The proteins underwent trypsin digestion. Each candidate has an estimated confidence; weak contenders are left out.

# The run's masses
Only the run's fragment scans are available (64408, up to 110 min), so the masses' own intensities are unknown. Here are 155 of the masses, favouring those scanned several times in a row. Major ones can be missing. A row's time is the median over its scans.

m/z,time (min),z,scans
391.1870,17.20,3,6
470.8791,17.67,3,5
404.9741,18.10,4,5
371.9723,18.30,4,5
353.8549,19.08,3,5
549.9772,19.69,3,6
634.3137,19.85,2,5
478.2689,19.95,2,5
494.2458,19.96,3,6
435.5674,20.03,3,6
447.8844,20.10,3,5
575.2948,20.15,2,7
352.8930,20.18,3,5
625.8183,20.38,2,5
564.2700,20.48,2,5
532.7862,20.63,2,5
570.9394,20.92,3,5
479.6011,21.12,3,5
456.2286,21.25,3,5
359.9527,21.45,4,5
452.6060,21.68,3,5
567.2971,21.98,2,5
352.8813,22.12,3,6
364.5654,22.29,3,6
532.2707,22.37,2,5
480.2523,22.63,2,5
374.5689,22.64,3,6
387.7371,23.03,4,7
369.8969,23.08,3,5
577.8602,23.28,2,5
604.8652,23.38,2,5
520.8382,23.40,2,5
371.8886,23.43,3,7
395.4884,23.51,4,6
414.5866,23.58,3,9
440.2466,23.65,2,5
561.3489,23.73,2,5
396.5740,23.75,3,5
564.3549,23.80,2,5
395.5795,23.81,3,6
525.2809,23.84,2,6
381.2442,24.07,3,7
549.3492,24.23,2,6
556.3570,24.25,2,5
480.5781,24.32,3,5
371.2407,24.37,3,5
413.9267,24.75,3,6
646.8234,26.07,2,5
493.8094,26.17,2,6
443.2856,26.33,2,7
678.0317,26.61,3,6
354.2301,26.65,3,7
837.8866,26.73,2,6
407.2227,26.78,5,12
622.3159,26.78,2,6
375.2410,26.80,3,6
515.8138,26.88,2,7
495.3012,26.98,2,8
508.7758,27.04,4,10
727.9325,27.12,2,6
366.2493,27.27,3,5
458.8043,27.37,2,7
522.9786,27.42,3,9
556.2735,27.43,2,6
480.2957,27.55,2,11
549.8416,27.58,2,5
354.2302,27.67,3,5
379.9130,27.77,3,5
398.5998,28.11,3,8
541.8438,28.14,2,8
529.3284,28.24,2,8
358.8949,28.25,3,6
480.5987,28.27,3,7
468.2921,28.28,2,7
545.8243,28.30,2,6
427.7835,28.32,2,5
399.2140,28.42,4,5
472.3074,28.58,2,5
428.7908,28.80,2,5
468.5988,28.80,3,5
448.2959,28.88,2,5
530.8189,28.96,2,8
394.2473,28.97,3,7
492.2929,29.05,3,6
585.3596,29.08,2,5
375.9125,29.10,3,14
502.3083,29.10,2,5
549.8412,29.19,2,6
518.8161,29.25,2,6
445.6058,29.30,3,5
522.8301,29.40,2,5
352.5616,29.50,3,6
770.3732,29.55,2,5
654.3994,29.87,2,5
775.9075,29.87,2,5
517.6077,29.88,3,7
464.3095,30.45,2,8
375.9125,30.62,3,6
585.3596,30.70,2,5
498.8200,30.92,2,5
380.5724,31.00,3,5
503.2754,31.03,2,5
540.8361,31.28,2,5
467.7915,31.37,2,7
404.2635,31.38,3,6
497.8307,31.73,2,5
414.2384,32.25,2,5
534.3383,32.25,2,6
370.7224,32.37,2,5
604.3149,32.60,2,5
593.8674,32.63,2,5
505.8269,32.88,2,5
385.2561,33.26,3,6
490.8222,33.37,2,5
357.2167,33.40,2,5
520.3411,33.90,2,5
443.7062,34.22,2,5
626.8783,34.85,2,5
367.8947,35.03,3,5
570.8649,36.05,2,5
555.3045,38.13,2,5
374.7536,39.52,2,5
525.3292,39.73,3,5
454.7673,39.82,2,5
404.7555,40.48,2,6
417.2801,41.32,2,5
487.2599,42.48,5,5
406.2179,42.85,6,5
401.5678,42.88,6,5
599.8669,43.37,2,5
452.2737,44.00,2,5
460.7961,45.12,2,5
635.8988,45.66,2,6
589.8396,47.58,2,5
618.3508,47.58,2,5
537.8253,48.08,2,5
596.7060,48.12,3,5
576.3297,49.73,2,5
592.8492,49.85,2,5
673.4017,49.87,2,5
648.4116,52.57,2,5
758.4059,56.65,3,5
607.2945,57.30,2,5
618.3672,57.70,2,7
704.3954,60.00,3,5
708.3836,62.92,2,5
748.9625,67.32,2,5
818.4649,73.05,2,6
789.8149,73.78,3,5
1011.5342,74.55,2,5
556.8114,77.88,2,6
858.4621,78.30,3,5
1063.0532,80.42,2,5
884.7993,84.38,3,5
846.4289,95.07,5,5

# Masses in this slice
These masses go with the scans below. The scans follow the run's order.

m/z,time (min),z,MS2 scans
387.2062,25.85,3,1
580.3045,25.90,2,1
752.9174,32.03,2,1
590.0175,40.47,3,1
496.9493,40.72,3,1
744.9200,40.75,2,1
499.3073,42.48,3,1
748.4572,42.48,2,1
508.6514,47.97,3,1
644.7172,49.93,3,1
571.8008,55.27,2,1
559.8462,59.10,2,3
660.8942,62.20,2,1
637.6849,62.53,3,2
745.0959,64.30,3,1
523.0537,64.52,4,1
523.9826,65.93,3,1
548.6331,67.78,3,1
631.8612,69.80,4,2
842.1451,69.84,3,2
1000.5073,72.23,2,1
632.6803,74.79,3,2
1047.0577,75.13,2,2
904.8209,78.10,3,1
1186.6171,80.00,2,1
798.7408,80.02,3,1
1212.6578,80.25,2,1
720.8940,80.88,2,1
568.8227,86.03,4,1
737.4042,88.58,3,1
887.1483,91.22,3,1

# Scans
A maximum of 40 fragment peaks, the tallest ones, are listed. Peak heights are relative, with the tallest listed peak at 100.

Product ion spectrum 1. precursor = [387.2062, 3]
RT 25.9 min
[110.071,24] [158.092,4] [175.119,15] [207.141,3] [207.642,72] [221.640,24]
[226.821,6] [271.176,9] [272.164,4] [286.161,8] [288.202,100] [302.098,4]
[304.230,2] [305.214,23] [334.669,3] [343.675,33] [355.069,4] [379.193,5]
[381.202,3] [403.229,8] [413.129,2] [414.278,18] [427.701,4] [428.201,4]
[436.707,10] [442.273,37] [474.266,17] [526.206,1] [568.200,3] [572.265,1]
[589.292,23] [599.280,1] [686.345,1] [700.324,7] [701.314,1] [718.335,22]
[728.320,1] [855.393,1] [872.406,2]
Ion assignments:
175.119 → y1
288.202 → y2
403.229 → y3
474.266 → y4
589.292 → y5
718.335 → y6
442.273 → b1
221.640 → b1++
286.161 → b2++
686.345 → b3
343.675 → b3++
379.193 → b4++
872.406 → b5
436.707 → b5++
158.092 → y1-NH3
271.176 → y2-NH3
572.265 → y5-NH3
700.324 → y6-H2O
701.314 → y6-NH3
334.669 → b3-H2O++
427.701 → b5-H2O++
414.278 → a1
381.202 → precursor-H2O+++
302.098 → DAD internal
110.071 → imm H
305.214 → whole tag
428.201 → b5-H2O++ iso1
Candidate: (tmtpro)-HEDADLR [confident, 99%]

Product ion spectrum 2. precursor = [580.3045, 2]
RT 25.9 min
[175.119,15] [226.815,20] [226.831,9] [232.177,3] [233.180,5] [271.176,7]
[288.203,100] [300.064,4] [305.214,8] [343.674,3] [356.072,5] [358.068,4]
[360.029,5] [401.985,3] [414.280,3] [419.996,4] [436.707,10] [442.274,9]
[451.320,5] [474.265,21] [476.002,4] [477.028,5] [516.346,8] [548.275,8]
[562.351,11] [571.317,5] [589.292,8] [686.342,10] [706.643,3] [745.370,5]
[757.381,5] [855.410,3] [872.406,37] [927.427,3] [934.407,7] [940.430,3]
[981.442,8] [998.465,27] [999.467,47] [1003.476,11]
Same neutral mass as scan 1, in a different charge state and at about the same time. The peaks in common include that scan's b1, b3, b5, b5++, y1, y2, y4 and y5.
Ion assignments:
175.119 → y1
288.203 → y2
474.265 → y4
589.292 → y5
442.274 → b1
571.317 → b2
686.342 → b3
757.381 → b4
872.406 → b5
436.707 → b5++
271.176 → y2-NH3
414.280 → a1
305.214 → whole tag
Candidate: (tmtpro)-HEDADLR [confident, 99%]

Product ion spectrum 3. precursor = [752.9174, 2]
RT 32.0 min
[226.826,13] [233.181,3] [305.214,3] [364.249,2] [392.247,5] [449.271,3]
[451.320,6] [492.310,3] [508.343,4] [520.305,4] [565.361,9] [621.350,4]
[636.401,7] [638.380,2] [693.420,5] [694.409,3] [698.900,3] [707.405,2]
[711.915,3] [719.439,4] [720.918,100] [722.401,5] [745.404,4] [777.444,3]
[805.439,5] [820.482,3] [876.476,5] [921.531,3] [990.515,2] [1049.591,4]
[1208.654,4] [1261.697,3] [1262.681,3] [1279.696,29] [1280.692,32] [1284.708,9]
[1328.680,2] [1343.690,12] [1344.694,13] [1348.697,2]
Ion assignments:
451.320 → y1
508.343 → y2
565.361 → y3
636.401 → y4
392.247 → b1
449.271 → b2
520.305 → b3
621.350 → b4
722.401 → b5
719.439 → y5-CH4SO
820.482 → y6-CH4SO
921.531 → y7-CH4SO
1049.591 → y9-CH4SO
805.439 → b6-CH4SO
876.476 → b7-CH4SO
990.515 → b9-CH4SO
364.249 → a1
492.310 → a3
694.409 → a5
720.918 → precursor-CH4SO++
305.214 → whole tag
Candidate: (tmtpro)-SGATTM(ox)AGGK(tmtpro) [confident, 99%]

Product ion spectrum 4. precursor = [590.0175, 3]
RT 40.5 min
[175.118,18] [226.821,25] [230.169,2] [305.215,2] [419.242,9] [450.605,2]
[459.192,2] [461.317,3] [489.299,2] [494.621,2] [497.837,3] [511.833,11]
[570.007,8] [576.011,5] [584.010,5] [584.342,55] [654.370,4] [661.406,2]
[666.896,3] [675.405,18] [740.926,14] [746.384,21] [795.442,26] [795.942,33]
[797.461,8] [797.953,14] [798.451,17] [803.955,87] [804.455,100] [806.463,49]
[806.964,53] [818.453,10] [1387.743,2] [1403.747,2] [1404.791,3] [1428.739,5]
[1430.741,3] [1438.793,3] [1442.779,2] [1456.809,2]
Ion assignments:
175.118 → y1
419.242 → y3
746.384 → y6
654.370 → y8++
461.317 → b1
511.833 → b3++
675.405 → b6++
740.926 → b7++
797.461 → b8++
666.896 → b6-NH3++
584.010 → precursor-H2O+++
584.342 → precursor-NH3+++
459.192 → PTEM internal
305.215 → whole tag
Candidate: (tmtpro)-RK(tmtpro)EPTEMIR [confident, 99%]

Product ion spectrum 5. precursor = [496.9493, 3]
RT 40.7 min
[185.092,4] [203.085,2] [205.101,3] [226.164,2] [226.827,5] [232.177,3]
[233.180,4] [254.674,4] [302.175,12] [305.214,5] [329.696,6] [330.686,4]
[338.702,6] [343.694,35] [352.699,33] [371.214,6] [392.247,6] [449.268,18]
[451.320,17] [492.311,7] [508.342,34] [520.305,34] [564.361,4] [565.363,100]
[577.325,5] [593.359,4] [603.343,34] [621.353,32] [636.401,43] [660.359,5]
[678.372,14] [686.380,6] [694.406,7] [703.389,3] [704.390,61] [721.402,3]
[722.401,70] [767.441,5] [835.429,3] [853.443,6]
Compared with scan 3, this peptide measures about 15.99 Da lighter. Recurring here: that scan's b2, b3, b4, b5, y1, y2, y3 and y4.
Ion assignments:
451.320 → y1
226.164 → y1++
508.342 → y2
254.674 → y2++
565.363 → y3
636.401 → y4
767.441 → y5
392.247 → b1
449.268 → b2
520.305 → b3
621.353 → b4
722.401 → b5
853.443 → b6
603.343 → b4-H2O
704.390 → b5-H2O
835.429 → b6-H2O
492.311 → a3
593.359 → a4
694.406 → a5
203.085 → MA internal
305.214 → whole tag
Candidate: (tmtpro)-SGATTMAGGK(tmtpro) [confident, 99%]

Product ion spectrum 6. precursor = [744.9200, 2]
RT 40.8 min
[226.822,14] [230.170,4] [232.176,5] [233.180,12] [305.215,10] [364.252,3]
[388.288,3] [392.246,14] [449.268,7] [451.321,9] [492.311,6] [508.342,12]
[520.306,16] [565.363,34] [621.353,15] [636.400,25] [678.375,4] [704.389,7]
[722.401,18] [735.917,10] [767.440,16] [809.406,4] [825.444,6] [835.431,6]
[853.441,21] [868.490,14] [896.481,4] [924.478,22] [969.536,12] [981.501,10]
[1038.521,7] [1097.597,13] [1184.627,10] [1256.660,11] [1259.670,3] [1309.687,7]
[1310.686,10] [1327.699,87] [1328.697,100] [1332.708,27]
The same neutral mass as scan 5, at another charge and at about the same time. The peaks in common include that scan's b4, b5, b6, y1, y2, y3, y4 and y5.
Ion assignments:
451.321 → y1
508.342 → y2
565.363 → y3
636.400 → y4
767.440 → y5
868.490 → y6
969.536 → y7
1097.597 → y9
392.246 → b1
449.268 → b2
520.306 → b3
621.353 → b4
722.401 → b5
853.441 → b6
924.478 → b7
981.501 → b8
1038.521 → b9
704.389 → b5-H2O
835.431 → b6-H2O
364.252 → a1
492.311 → a3
825.444 → a6
896.481 → a7
735.917 → precursor-H2O++
305.215 → whole tag
Candidate: (tmtpro)-SGATTMAGGK(tmtpro) [confident, 99%]

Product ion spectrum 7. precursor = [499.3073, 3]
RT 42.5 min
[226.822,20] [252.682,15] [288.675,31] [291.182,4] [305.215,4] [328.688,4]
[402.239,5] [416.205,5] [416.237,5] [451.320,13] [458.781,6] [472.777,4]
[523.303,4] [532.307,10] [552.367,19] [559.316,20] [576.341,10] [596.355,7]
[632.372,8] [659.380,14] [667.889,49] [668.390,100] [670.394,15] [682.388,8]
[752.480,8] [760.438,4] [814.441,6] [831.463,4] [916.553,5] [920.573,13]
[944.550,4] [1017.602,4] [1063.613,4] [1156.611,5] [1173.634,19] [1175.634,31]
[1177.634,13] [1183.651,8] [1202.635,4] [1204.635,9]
Ion assignments:
451.320 → y1
552.367 → y2
752.480 → y4
920.573 → y6
576.341 → b2
288.675 → b2++
831.463 → b5
416.237 → b5++
944.550 → b6
472.777 → b6++
523.303 → b7++
559.316 → b2-NH3
328.688 → b3-NH3++
814.441 → b5-NH3
916.553 → a6
305.215 → whole tag
Candidate: (tmtpro)-RDPASLTK(tmtpro) [confident, 99%]

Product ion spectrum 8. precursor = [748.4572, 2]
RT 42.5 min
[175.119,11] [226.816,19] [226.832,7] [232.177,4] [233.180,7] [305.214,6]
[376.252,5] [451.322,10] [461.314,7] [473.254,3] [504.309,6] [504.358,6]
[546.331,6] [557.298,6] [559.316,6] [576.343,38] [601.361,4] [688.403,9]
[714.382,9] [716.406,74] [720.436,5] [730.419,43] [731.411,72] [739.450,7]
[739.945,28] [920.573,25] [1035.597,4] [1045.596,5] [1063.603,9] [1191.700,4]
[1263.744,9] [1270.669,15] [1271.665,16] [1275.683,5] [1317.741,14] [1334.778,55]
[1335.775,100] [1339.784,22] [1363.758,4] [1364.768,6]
The same neutral mass as scan 7, in a different charge state and at about the same time. The peaks in common include scan 7's b2, y1 and y6.
Ion assignments:
451.322 → y1
920.573 → y6
1035.597 → y7
461.314 → b1
576.343 → b2
1045.596 → b7
559.316 → b2-NH3
739.450 → precursor-H2O++
739.945 → precursor-NH3++
305.214 → whole tag
Candidate: (tmtpro)-RDPASLTK(tmtpro) [probable, 90%]

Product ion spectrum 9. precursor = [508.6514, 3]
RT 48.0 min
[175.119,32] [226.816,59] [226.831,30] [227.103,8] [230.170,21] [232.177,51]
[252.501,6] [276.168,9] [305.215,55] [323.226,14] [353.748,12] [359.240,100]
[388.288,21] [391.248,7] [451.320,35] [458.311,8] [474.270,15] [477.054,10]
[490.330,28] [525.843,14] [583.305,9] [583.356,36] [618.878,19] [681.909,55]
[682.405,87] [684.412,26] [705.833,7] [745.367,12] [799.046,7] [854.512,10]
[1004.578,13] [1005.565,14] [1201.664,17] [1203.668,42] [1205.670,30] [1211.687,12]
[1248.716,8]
Ion assignments:
175.119 → y1
359.240 → y3
474.270 → y4
525.843 → b4++
583.356 → b5++
618.878 → b6++
305.215 → whole tag
Candidate: (tmtpro)-EK(tmtpro)ALDALR [likely, 65%]

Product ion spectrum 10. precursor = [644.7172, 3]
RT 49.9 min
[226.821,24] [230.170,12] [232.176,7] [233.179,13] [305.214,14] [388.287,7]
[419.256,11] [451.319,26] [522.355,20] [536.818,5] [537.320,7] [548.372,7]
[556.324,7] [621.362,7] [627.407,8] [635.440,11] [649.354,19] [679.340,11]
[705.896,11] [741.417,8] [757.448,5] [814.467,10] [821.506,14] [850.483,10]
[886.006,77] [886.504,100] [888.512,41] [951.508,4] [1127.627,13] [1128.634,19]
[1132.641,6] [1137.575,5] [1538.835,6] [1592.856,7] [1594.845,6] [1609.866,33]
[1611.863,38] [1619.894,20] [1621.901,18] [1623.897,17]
Ion assignments:
451.319 → y1
522.355 → y2
635.440 → y3
821.506 → y5
627.407 → y6++
757.448 → y8++
419.256 → b1
679.340 → b3
556.324 → b4++
649.354 → b6++
705.896 → b7++
741.417 → b8++
305.214 → whole tag
Candidate: (tmtpro)-NMEK(tmtpro)GEIAK(tmtpro) [confident, 99%]

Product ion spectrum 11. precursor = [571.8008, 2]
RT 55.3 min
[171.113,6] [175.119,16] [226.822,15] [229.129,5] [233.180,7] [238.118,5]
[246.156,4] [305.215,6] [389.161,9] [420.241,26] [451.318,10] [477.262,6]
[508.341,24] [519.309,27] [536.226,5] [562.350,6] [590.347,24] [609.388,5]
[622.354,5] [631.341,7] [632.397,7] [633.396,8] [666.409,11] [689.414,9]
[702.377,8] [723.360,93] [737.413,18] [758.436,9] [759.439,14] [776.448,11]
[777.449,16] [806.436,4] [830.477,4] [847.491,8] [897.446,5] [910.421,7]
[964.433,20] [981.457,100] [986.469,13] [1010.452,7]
Ion assignments:
175.119 → y1
246.156 → y2
723.360 → y6
420.241 → b1
477.262 → b2
590.347 → b3
737.413 → b4
897.446 → b5
229.129 → y2-NH3
389.161 → y3-NH3
536.226 → y4-NH3
562.350 → a3
305.215 → whole tag
Candidate: (tmtpro)-DGLFC(cam)AR [confident, 99%]

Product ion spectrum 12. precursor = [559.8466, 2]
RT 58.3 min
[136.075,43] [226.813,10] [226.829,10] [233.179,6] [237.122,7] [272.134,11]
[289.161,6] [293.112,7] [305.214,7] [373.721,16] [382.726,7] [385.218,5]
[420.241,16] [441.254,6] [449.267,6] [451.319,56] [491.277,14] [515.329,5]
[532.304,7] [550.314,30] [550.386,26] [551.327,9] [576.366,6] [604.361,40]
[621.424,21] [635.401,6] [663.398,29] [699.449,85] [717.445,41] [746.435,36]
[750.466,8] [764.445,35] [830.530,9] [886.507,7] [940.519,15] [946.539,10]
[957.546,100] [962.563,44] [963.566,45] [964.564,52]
Ion assignments:
289.161 → y2
515.329 → y4
699.449 → y6
420.241 → b1
491.277 → b2
604.361 → b3
717.445 → b4
830.530 → b5
272.134 → y2-NH3
385.218 → y3-NH3
576.366 → a3
551.327 → precursor-NH3++
305.214 → whole tag
Candidate: (tmtpro)-DALLLNR [confident, 98%]
Likely co-fragmented peptide: (tmtpro)-SGTLTYEAVK(tmtpro) (3+), giving b2 449.267, y1 451.319, b3 550.314, y2 550.386, y3 621.424, b4 663.398, y4 750.466, b5 764.445

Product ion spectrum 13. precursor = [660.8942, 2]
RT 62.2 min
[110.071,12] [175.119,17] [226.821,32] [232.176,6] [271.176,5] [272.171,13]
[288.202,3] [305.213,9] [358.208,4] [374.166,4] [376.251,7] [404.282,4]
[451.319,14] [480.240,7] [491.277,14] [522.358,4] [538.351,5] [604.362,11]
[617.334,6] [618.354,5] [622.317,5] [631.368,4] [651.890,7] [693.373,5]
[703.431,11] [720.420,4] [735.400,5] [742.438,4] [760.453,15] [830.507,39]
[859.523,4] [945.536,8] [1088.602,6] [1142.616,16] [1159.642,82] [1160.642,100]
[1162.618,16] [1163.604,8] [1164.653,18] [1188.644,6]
Ion assignments:
175.119 → y1
288.202 → y2
618.354 → y6
830.507 → y8
945.536 → y9
376.251 → b1
491.277 → b2
604.362 → b3
703.431 → b4
760.453 → b5
859.523 → b6
271.176 → y2-NH3
358.208 → y3-NH3
742.438 → b5-H2O
651.890 → precursor-H2O++
305.213 → whole tag
Candidate: (tmtpro)-ADIVGVSSLR [confident, 99%]

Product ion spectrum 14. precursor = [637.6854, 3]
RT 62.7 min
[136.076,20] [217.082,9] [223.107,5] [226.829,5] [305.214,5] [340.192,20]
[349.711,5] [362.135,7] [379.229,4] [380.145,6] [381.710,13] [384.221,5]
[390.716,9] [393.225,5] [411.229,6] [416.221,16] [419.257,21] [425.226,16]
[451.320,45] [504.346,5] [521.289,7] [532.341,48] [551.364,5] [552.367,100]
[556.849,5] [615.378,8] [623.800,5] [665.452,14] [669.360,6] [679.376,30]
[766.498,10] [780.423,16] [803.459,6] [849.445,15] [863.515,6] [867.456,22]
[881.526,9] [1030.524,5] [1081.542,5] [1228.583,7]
Ion assignments:
451.320 → y1
552.367 → y2
665.452 → y3
766.498 → y4
881.526 → y5
419.257 → b1
532.341 → b2
679.376 → b3
780.423 → b4
867.456 → b5
1030.524 → b6
863.515 → y5-H2O
615.378 → b3-CH4SO
803.459 → b5-CH4SO
849.445 → b5-H2O
1081.542 → b7-CH4SO
1228.583 → b8-H2O
504.346 → a2
217.082 → DT internal
362.135 → YDT-H2O internal
380.145 → YDT internal
136.076 → imm Y
305.214 → whole tag
Candidate: (tmtpro)-NLM(ox)TSYDTLTK(tmtpro) [confident, 99%]

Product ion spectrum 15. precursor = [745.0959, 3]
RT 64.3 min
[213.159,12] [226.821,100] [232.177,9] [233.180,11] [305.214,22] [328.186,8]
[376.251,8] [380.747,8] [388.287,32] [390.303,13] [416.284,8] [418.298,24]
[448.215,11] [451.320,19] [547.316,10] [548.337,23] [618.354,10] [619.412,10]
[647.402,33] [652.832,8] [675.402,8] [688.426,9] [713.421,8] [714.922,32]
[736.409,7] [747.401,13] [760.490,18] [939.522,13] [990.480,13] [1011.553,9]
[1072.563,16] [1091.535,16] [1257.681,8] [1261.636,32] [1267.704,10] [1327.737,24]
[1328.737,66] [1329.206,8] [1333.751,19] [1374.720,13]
Ion assignments:
547.316 → y5
618.354 → y6
747.401 → y7
990.480 → y9
1091.535 → y10
1261.636 → y12
1374.720 → y13
213.159 → b2
328.186 → b3
760.490 → b4
380.747 → b4++
647.402 → VDK(tmtpro) internal
305.214 → whole tag
Candidate: LVDK(tmtpro)VIGITNEEAISTAR [confident, 99%]

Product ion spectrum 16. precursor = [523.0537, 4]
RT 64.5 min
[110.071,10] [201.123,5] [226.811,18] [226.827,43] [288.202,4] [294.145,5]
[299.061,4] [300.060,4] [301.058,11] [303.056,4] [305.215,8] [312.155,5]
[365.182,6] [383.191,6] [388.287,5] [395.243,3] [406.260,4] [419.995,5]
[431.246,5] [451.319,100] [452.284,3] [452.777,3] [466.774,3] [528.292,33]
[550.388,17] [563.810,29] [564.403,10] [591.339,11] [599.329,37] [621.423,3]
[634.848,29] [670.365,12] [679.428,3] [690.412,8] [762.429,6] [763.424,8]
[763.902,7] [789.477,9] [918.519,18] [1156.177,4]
Ion assignments:
451.319 → y1
564.403 → y2
679.428 → y3
406.260 → b1
591.339 → b3
690.412 → b4
789.477 → b5
918.519 → b6
528.292 → b7++
563.810 → b8++
599.329 → b9++
634.848 → b10++
670.365 → b11++
110.071 → imm H
305.215 → whole tag
Candidate: (tmtpro)-TANVVEHAAAAADLK(tmtpro) [confident, 99%]

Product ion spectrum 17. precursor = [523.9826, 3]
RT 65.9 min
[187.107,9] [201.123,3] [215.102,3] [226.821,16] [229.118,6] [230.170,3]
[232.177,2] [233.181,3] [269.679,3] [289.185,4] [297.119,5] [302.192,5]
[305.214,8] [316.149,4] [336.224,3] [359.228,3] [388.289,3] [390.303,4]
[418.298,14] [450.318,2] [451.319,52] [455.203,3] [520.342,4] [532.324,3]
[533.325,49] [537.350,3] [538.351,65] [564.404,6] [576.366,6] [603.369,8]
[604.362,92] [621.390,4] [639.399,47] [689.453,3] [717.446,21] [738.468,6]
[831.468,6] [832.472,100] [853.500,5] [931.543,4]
Ion assignments:
451.319 → y1
538.351 → y2
269.679 → y2++
639.399 → y3
738.468 → y4
853.500 → y5
418.298 → b1
533.325 → b2
604.362 → b3
717.446 → b4
832.472 → b5
931.543 → b6
520.342 → y2-H2O
621.390 → y3-H2O
390.303 → a1
576.366 → a3
689.453 → a4
187.107 → DV-CO internal
201.123 → VT internal
215.102 → DV internal
229.118 → ID internal
316.149 → DVT internal
305.214 → whole tag
Candidate: (tmtpro)-IDAIDVTSK(tmtpro) [confident, 99%]

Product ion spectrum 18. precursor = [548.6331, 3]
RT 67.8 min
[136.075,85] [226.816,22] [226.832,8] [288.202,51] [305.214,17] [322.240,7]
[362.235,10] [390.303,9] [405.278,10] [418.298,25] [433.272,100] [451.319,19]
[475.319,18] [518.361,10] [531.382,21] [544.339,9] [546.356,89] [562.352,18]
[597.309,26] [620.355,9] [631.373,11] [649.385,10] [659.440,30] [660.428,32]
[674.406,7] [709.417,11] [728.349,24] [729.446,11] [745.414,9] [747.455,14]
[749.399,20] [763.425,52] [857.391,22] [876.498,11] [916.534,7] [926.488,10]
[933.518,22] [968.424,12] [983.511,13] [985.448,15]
Ion assignments:
288.202 → y2
597.309 → y5
728.349 → y6
857.391 → y7
985.448 → y8
433.272 → b1
546.356 → b2
659.440 → b3
916.534 → b5
968.424 → y8-NH3
405.278 → a1
518.361 → a2
305.214 → whole tag
Candidate: (tmtpro)-QLLQEMGHDLR [confident, 99%]

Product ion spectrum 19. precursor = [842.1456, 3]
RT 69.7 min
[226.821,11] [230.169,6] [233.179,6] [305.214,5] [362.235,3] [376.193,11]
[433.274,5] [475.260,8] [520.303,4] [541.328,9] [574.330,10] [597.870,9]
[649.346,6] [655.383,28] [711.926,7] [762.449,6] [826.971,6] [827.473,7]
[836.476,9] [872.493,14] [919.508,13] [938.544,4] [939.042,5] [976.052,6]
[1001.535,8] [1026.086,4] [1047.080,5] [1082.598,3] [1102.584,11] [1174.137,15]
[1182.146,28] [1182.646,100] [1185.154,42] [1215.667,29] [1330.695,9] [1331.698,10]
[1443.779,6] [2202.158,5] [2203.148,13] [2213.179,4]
Ion assignments:
376.193 → y4
475.260 → y5
574.330 → y6
872.493 → y9
1001.535 → y10
1102.584 → y11
1215.667 → y12
1330.695 → y13
1443.779 → y14
938.544 → y15++
362.235 → b1
433.274 → b2
520.303 → b3
649.346 → b4
541.328 → b5++
597.870 → b6++
655.383 → b7++
711.926 → b8++
762.449 → b9++
826.971 → b10++
919.508 → b12++
976.052 → b13++
836.476 → precursor-NH3+++
305.214 → whole tag
827.473 → b10++ iso1
939.042 → y15++ iso1
1331.698 → y13 iso1
Candidate: (tmtpro)-GASEK(tmtpro)LDLTEANIVVSGGR [confident, 99%]

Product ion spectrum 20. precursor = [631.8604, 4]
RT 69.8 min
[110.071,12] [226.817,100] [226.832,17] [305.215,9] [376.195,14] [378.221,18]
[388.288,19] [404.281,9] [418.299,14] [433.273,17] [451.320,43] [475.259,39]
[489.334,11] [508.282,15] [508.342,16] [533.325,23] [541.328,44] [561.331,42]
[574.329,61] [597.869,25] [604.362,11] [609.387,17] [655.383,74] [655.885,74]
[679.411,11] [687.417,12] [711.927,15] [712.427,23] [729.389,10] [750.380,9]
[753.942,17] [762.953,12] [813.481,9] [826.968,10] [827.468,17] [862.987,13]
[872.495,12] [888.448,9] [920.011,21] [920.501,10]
Same neutral mass as scan 19, in a different charge state and at about the same time. Shared peaks include scan 19's b6++, b7++, b8++, b10++, y4, y5, y6 and y9.
Ion assignments:
376.195 → y4
475.259 → y5
574.329 → y6
687.417 → y7
872.495 → y9
433.273 → b2
541.328 → b5++
597.869 → b6++
655.383 → b7++
711.927 → b8++
826.968 → b10++
753.942 → b9-NH3++
305.215 → whole tag
655.885 → b7++ iso1
712.427 → b8++ iso1
827.468 → b10++ iso1
Candidate: (tmtpro)-GASEK(tmtpro)LDLTEANIVVSGGR [confident, 99%]

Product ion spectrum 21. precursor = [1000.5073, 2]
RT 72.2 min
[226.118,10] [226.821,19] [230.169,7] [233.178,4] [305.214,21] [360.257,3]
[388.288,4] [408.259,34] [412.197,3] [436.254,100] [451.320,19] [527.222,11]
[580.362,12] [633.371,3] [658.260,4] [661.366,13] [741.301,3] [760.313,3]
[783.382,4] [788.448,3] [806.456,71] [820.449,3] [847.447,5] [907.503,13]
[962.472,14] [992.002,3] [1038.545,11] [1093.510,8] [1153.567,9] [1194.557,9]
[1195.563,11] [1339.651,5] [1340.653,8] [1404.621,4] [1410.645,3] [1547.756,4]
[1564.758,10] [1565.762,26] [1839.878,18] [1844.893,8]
Ion assignments:
451.320 → y1
580.362 → y2
806.456 → y4
907.503 → y5
1038.545 → y6
1153.567 → y7
1339.651 → y8
1564.758 → y10
436.254 → b1
661.366 → b3
847.447 → b4
962.472 → b5
1093.510 → b6
1194.557 → b7
788.448 → y4-H2O
408.259 → a1
633.371 → a3
992.002 → precursor-NH3++
226.118 → PQ internal
412.197 → PQW internal
527.222 → PQWD internal
658.260 → PQWDM internal
305.214 → whole tag
1195.563 → b7 iso1
Candidate: (tmtpro)-MPQWDMTPEEK(tmtpro) [confident, 99%]

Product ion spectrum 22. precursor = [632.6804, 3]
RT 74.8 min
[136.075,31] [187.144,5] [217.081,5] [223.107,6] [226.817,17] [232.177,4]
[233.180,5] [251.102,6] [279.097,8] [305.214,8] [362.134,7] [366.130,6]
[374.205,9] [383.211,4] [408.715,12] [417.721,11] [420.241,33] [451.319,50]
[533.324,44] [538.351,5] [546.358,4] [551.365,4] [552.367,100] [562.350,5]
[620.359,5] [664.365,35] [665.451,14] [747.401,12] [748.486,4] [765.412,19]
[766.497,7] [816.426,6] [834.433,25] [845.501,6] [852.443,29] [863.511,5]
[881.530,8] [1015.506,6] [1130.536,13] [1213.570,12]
Against scan 14, the neutral mass is about 15.01 Da lighter. Shared peaks include scan 14's y1, y2, y3, y4 and y5. Moved by the same mass: that scan's b3 to 664.365, b4 to 765.412, b5 to 852.443, b6 to 1015.506.
Ion assignments:
451.319 → y1
552.367 → y2
665.451 → y3
766.497 → y4
881.530 → y5
420.241 → b1
533.324 → b2
664.365 → b3
765.412 → b4
852.443 → b5
1015.506 → b6
1130.536 → b7
748.486 → y4-H2O
863.511 → y5-H2O
747.401 → b4-H2O
834.433 → b5-H2O
1213.570 → b8-H2O
217.081 → DT internal
223.107 → SY-CO internal
251.102 → SY internal
279.097 → YD internal
366.130 → SYD internal
136.075 → imm Y
305.214 → whole tag
Candidate: (tmtpro)-N(deam)LMTSYDTLTK(tmtpro) [confident, 99%]

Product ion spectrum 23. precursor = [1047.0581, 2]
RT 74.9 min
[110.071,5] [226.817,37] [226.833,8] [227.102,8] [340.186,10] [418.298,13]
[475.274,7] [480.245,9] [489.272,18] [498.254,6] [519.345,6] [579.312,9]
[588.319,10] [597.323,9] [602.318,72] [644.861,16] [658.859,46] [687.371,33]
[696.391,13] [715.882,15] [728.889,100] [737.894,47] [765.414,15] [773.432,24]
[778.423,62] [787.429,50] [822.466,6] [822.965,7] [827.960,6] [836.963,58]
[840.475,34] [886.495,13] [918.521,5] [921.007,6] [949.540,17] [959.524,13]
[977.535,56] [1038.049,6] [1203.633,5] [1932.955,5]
Ion assignments:
418.298 → b1
519.345 → b2
840.475 → b5
977.535 → b6
1203.633 → b8
602.318 → b8++
658.859 → b9++
687.371 → b10++
737.894 → b11++
787.429 → b12++
836.963 → b13++
886.495 → b14++
822.466 → b5-H2O
959.524 → b6-H2O
728.889 → b11-H2O++
778.423 → b12-H2O++
827.960 → b13-H2O++
921.007 → b15-H2O++
949.540 → a6
1038.049 → precursor-H2O++
227.102 → PE internal
340.186 → PEI internal
498.254 → PEIGT internal
597.323 → PEIGTV internal
110.071 → imm H
Candidate: (tmtpro)-ITSFSHPEIGTVVVSES [confident, 99%]

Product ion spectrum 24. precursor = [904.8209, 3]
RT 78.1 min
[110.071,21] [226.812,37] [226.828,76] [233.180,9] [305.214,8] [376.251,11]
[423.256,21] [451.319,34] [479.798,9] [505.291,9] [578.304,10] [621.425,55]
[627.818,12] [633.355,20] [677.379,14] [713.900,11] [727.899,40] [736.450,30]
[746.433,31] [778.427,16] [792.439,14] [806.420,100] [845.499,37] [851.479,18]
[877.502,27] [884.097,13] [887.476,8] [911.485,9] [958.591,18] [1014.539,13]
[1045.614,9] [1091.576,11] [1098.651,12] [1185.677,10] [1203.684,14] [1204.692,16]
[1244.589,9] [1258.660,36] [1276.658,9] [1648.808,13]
Ion assignments:
451.319 → y1
621.425 → y3
736.450 → y4
851.479 → y5
1014.539 → y6
1258.660 → y8
376.251 → b1
505.291 → b2
633.355 → b4
746.433 → b5
845.499 → b6
958.591 → b7
1045.614 → b8
1203.684 → b10
727.899 → b12++
1098.651 → b9-H2O
1185.677 → b10-H2O
110.071 → imm H
305.214 → whole tag
1204.692 → b10 iso1
Candidate: (tmtpro)-AEAGIVISASHNPFYDN(deam)GIK(tmtpro) [confident, 99%]

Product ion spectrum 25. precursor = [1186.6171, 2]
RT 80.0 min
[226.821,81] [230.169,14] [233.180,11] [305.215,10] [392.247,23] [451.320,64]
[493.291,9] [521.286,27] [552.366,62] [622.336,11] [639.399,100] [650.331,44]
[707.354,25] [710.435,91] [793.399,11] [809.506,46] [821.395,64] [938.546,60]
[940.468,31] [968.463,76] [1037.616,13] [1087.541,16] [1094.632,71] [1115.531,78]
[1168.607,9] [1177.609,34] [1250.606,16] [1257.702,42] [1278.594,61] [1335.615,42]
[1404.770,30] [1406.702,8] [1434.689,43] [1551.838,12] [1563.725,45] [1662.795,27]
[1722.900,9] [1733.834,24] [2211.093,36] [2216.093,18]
Ion assignments:
451.320 → y1
552.366 → y2
639.399 → y3
710.435 → y4
809.506 → y5
938.546 → y6
1037.616 → y7
1094.632 → y8
1257.702 → y9
1404.770 → y10
1551.838 → y11
1722.900 → y13
392.247 → b1
521.286 → b2
650.331 → b3
707.354 → b4
821.395 → b5
968.463 → b6
1115.531 → b7
1278.594 → b8
1335.615 → b9
1434.689 → b10
1563.725 → b11
1662.795 → b12
1733.834 → b13
493.291 → a2
622.336 → a3
793.399 → a5
940.468 → a6
1087.541 → a7
1250.606 → a8
1177.609 → precursor-H2O++
305.215 → whole tag
Candidate: (tmtpro)-SEEGNFFYGVEVASTK(tmtpro) [confident, 99%]

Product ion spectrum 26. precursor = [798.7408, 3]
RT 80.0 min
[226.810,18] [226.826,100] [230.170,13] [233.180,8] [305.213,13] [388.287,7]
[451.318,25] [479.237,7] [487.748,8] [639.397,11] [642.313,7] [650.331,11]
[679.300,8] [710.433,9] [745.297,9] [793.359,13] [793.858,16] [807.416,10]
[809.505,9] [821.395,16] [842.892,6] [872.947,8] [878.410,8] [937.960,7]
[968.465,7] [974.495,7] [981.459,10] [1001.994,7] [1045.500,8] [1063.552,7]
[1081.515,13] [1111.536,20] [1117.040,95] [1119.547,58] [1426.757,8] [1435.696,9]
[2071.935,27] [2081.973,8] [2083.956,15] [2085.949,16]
Compared with scan 25, this peptide measures about 21.98 Da heavier. The peaks in common include scan 25's b3, b5, b6, y1, y3, y4 and y5. Shifted by that mass: that scan's y10 to 1426.757.
Ion assignments:
451.318 → y1
639.397 → y3
710.433 → y4
809.505 → y5
1426.757 → y10
872.947 → y13++
1001.994 → y15++
650.331 → b3
821.395 → b5
968.465 → b6
305.213 → whole tag
Candidate: (tmtpro)-SEEGNFFYGVEVASTK(tmtpro) + a sodium ion in place of a proton (+21.982 Da) (site open) [probable, 90%]

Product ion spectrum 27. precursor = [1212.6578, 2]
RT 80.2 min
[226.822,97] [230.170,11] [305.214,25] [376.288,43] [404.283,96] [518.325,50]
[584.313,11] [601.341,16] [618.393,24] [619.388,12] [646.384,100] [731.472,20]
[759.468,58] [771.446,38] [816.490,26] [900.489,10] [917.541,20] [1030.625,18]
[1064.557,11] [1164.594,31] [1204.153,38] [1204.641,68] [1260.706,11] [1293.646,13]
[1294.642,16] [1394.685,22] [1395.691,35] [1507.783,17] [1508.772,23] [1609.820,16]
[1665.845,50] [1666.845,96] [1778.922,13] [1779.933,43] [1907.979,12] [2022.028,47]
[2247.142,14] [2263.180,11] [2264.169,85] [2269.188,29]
Ion assignments:
601.341 → y5
771.446 → y7
900.489 → y8
1164.594 → y10
1293.646 → y11
1394.685 → y12
1507.783 → y13
1665.845 → y15
1778.922 → y16
404.283 → b1
518.325 → b2
646.384 → b3
759.468 → b4
816.490 → b5
917.541 → b6
1030.625 → b7
1260.706 → b9
584.313 → y5-NH3
376.288 → a1
618.393 → a3
731.472 → a4
1204.153 → precursor-NH3++
305.214 → whole tag
1294.642 → y11 iso1
1395.691 → y12 iso1
1666.845 → y15 iso1
Candidate: (tmtpro)-VNQIGTLTETYEAVNLAQR [confident, 99%]

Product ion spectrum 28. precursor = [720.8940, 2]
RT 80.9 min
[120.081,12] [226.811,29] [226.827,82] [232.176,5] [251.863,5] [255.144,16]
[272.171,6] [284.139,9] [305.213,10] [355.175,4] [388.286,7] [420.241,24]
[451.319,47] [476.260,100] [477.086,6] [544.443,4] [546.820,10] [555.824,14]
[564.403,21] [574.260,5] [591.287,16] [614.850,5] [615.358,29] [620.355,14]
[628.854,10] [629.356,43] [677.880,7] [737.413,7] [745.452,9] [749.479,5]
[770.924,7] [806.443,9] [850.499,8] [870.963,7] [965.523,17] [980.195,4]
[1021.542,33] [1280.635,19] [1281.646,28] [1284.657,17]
Ion assignments: no assignments
Candidate: unknown

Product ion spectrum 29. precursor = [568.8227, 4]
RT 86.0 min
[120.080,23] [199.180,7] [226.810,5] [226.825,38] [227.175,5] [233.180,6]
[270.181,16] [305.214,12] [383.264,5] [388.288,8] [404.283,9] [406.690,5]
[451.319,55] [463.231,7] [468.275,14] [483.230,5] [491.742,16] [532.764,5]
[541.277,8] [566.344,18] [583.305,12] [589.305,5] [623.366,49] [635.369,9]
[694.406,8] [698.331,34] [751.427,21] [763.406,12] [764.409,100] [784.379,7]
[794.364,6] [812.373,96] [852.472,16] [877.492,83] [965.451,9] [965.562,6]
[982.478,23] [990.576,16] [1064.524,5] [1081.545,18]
Ion assignments:
451.319 → y1
566.344 → y2
623.366 → y3
694.406 → y4
751.427 → y5
852.472 → y6
965.562 → y7
468.275 → b1
583.305 → b2
698.331 → b3
812.373 → b4
982.478 → b6
1081.545 → b7
794.364 → b4-H2O
965.451 → b6-NH3
1064.524 → b7-NH3
784.379 → a4
199.180 → II-CO internal
227.175 → II internal
270.181 → IGV internal
383.264 → IGVI internal
305.214 → whole tag
Candidate: (tmtpro)-YDDNIGVIILTGAGDK(tmtpro) [confident, 99%]

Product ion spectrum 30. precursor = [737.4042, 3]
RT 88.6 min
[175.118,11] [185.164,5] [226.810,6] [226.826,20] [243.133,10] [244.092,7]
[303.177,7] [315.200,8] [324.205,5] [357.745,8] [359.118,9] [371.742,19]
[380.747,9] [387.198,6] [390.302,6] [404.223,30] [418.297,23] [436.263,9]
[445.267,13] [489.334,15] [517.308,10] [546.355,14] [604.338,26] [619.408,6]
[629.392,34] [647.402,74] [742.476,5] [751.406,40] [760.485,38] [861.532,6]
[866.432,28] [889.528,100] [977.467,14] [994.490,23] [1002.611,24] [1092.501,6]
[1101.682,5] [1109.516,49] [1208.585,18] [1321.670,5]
Ion assignments:
175.118 → y1
303.177 → y2
404.223 → y3
517.308 → y4
604.338 → y5
751.406 → y6
866.432 → y7
994.490 → y8
1109.516 → y9
1208.585 → y10
1321.670 → y11
418.297 → b1
489.334 → b2
546.355 → b3
647.402 → b4
760.485 → b5
889.528 → b6
1002.611 → b7
1101.682 → b8
387.198 → y3-NH3
977.467 → y8-NH3
1092.501 → y9-NH3
629.392 → b4-H2O
742.476 → b5-H2O
390.302 → a1
619.408 → a4
861.532 → a6
243.133 → LE internal
244.092 → DQ internal
359.118 → DQD internal
Candidate: (tmtpro)-IAGTLELVDQDFSITQR [confident, 99%]

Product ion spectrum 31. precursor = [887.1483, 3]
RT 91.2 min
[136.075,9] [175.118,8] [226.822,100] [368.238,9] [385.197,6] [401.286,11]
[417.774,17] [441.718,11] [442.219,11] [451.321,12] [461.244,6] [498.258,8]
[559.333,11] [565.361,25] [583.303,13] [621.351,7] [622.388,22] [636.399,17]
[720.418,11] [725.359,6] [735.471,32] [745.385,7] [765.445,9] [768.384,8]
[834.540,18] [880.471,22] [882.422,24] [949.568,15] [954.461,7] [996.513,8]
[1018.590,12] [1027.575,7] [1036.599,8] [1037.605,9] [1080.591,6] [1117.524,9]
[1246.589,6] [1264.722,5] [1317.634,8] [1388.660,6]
Ion assignments:
451.321 → y1
565.361 → y2
636.399 → y3
765.445 → y4
880.471 → y5
1080.591 → y7
622.388 → b3
735.471 → b4
834.540 → b5
949.568 → b6
1036.599 → b7
1264.722 → b9
1018.590 → b7-H2O
1037.605 → b7 iso1
Candidate: (tmtpro)-FGLLVDSVESIDTVDEANK(tmtpro) [confident, 99%]
Likely co-fragmented peptide: (tmtpro)-YDANNIYLAAQYTQTYNATR (3+), giving y1 175.118, y4 461.244, b2 583.303, y6 725.359, b4 768.384, b5 882.422, y8 954.461, y9 1117.524

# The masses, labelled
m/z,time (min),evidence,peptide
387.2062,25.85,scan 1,(tmtpro)-HEDADLR
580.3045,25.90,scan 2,(tmtpro)-HEDADLR
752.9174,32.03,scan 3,(tmtpro)-SGATTM(ox)AGGK(tmtpro)
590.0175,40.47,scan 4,(tmtpro)-RK(tmtpro)EPTEMIR
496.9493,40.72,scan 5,(tmtpro)-SGATTMAGGK(tmtpro)
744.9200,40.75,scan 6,(tmtpro)-SGATTMAGGK(tmtpro)
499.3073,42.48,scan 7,(tmtpro)-RDPASLTK(tmtpro)
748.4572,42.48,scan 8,(tmtpro)-RDPASLTK(tmtpro)
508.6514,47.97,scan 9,(tmtpro)-EK(tmtpro)ALDALR (uncertain)
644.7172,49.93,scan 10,(tmtpro)-NMEK(tmtpro)GEIAK(tmtpro)
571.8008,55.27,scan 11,(tmtpro)-DGLFC(cam)AR
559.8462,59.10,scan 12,(tmtpro)-DALLLNR
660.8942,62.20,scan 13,(tmtpro)-ADIVGVSSLR
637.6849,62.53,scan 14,(tmtpro)-NLM(ox)TSYDTLTK(tmtpro)
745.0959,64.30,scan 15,LVDK(tmtpro)VIGITNEEAISTAR
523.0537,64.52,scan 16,(tmtpro)-TANVVEHAAAAADLK(tmtpro)
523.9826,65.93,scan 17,(tmtpro)-IDAIDVTSK(tmtpro)
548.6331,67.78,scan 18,(tmtpro)-QLLQEMGHDLR
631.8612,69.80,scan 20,(tmtpro)-GASEK(tmtpro)LDLTEANIVVSGGR
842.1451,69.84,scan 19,(tmtpro)-GASEK(tmtpro)LDLTEANIVVSGGR
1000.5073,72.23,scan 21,(tmtpro)-MPQWDMTPEEK(tmtpro)
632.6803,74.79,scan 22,(tmtpro)-N(deam)LMTSYDTLTK(tmtpro)
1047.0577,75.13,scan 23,(tmtpro)-ITSFSHPEIGTVVVSES
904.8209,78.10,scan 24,(tmtpro)-AEAGIVISASHNPFYDN(deam)GIK(tmtpro)
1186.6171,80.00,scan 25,(tmtpro)-SEEGNFFYGVEVASTK(tmtpro)
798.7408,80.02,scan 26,"(tmtpro)-SEEGNFFYGVEVASTK(tmtpro) plus a sodium ion in place of a proton (+21.982 Da), site not determined"
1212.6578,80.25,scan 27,(tmtpro)-VNQIGTLTETYEAVNLAQR
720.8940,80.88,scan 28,unknown
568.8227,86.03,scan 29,(tmtpro)-YDDNIGVIILTGAGDK(tmtpro)
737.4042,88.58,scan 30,(tmtpro)-IAGTLELVDQDFSITQR
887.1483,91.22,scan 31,(tmtpro)-FGLLVDSVESIDTVDEANK(tmtpro)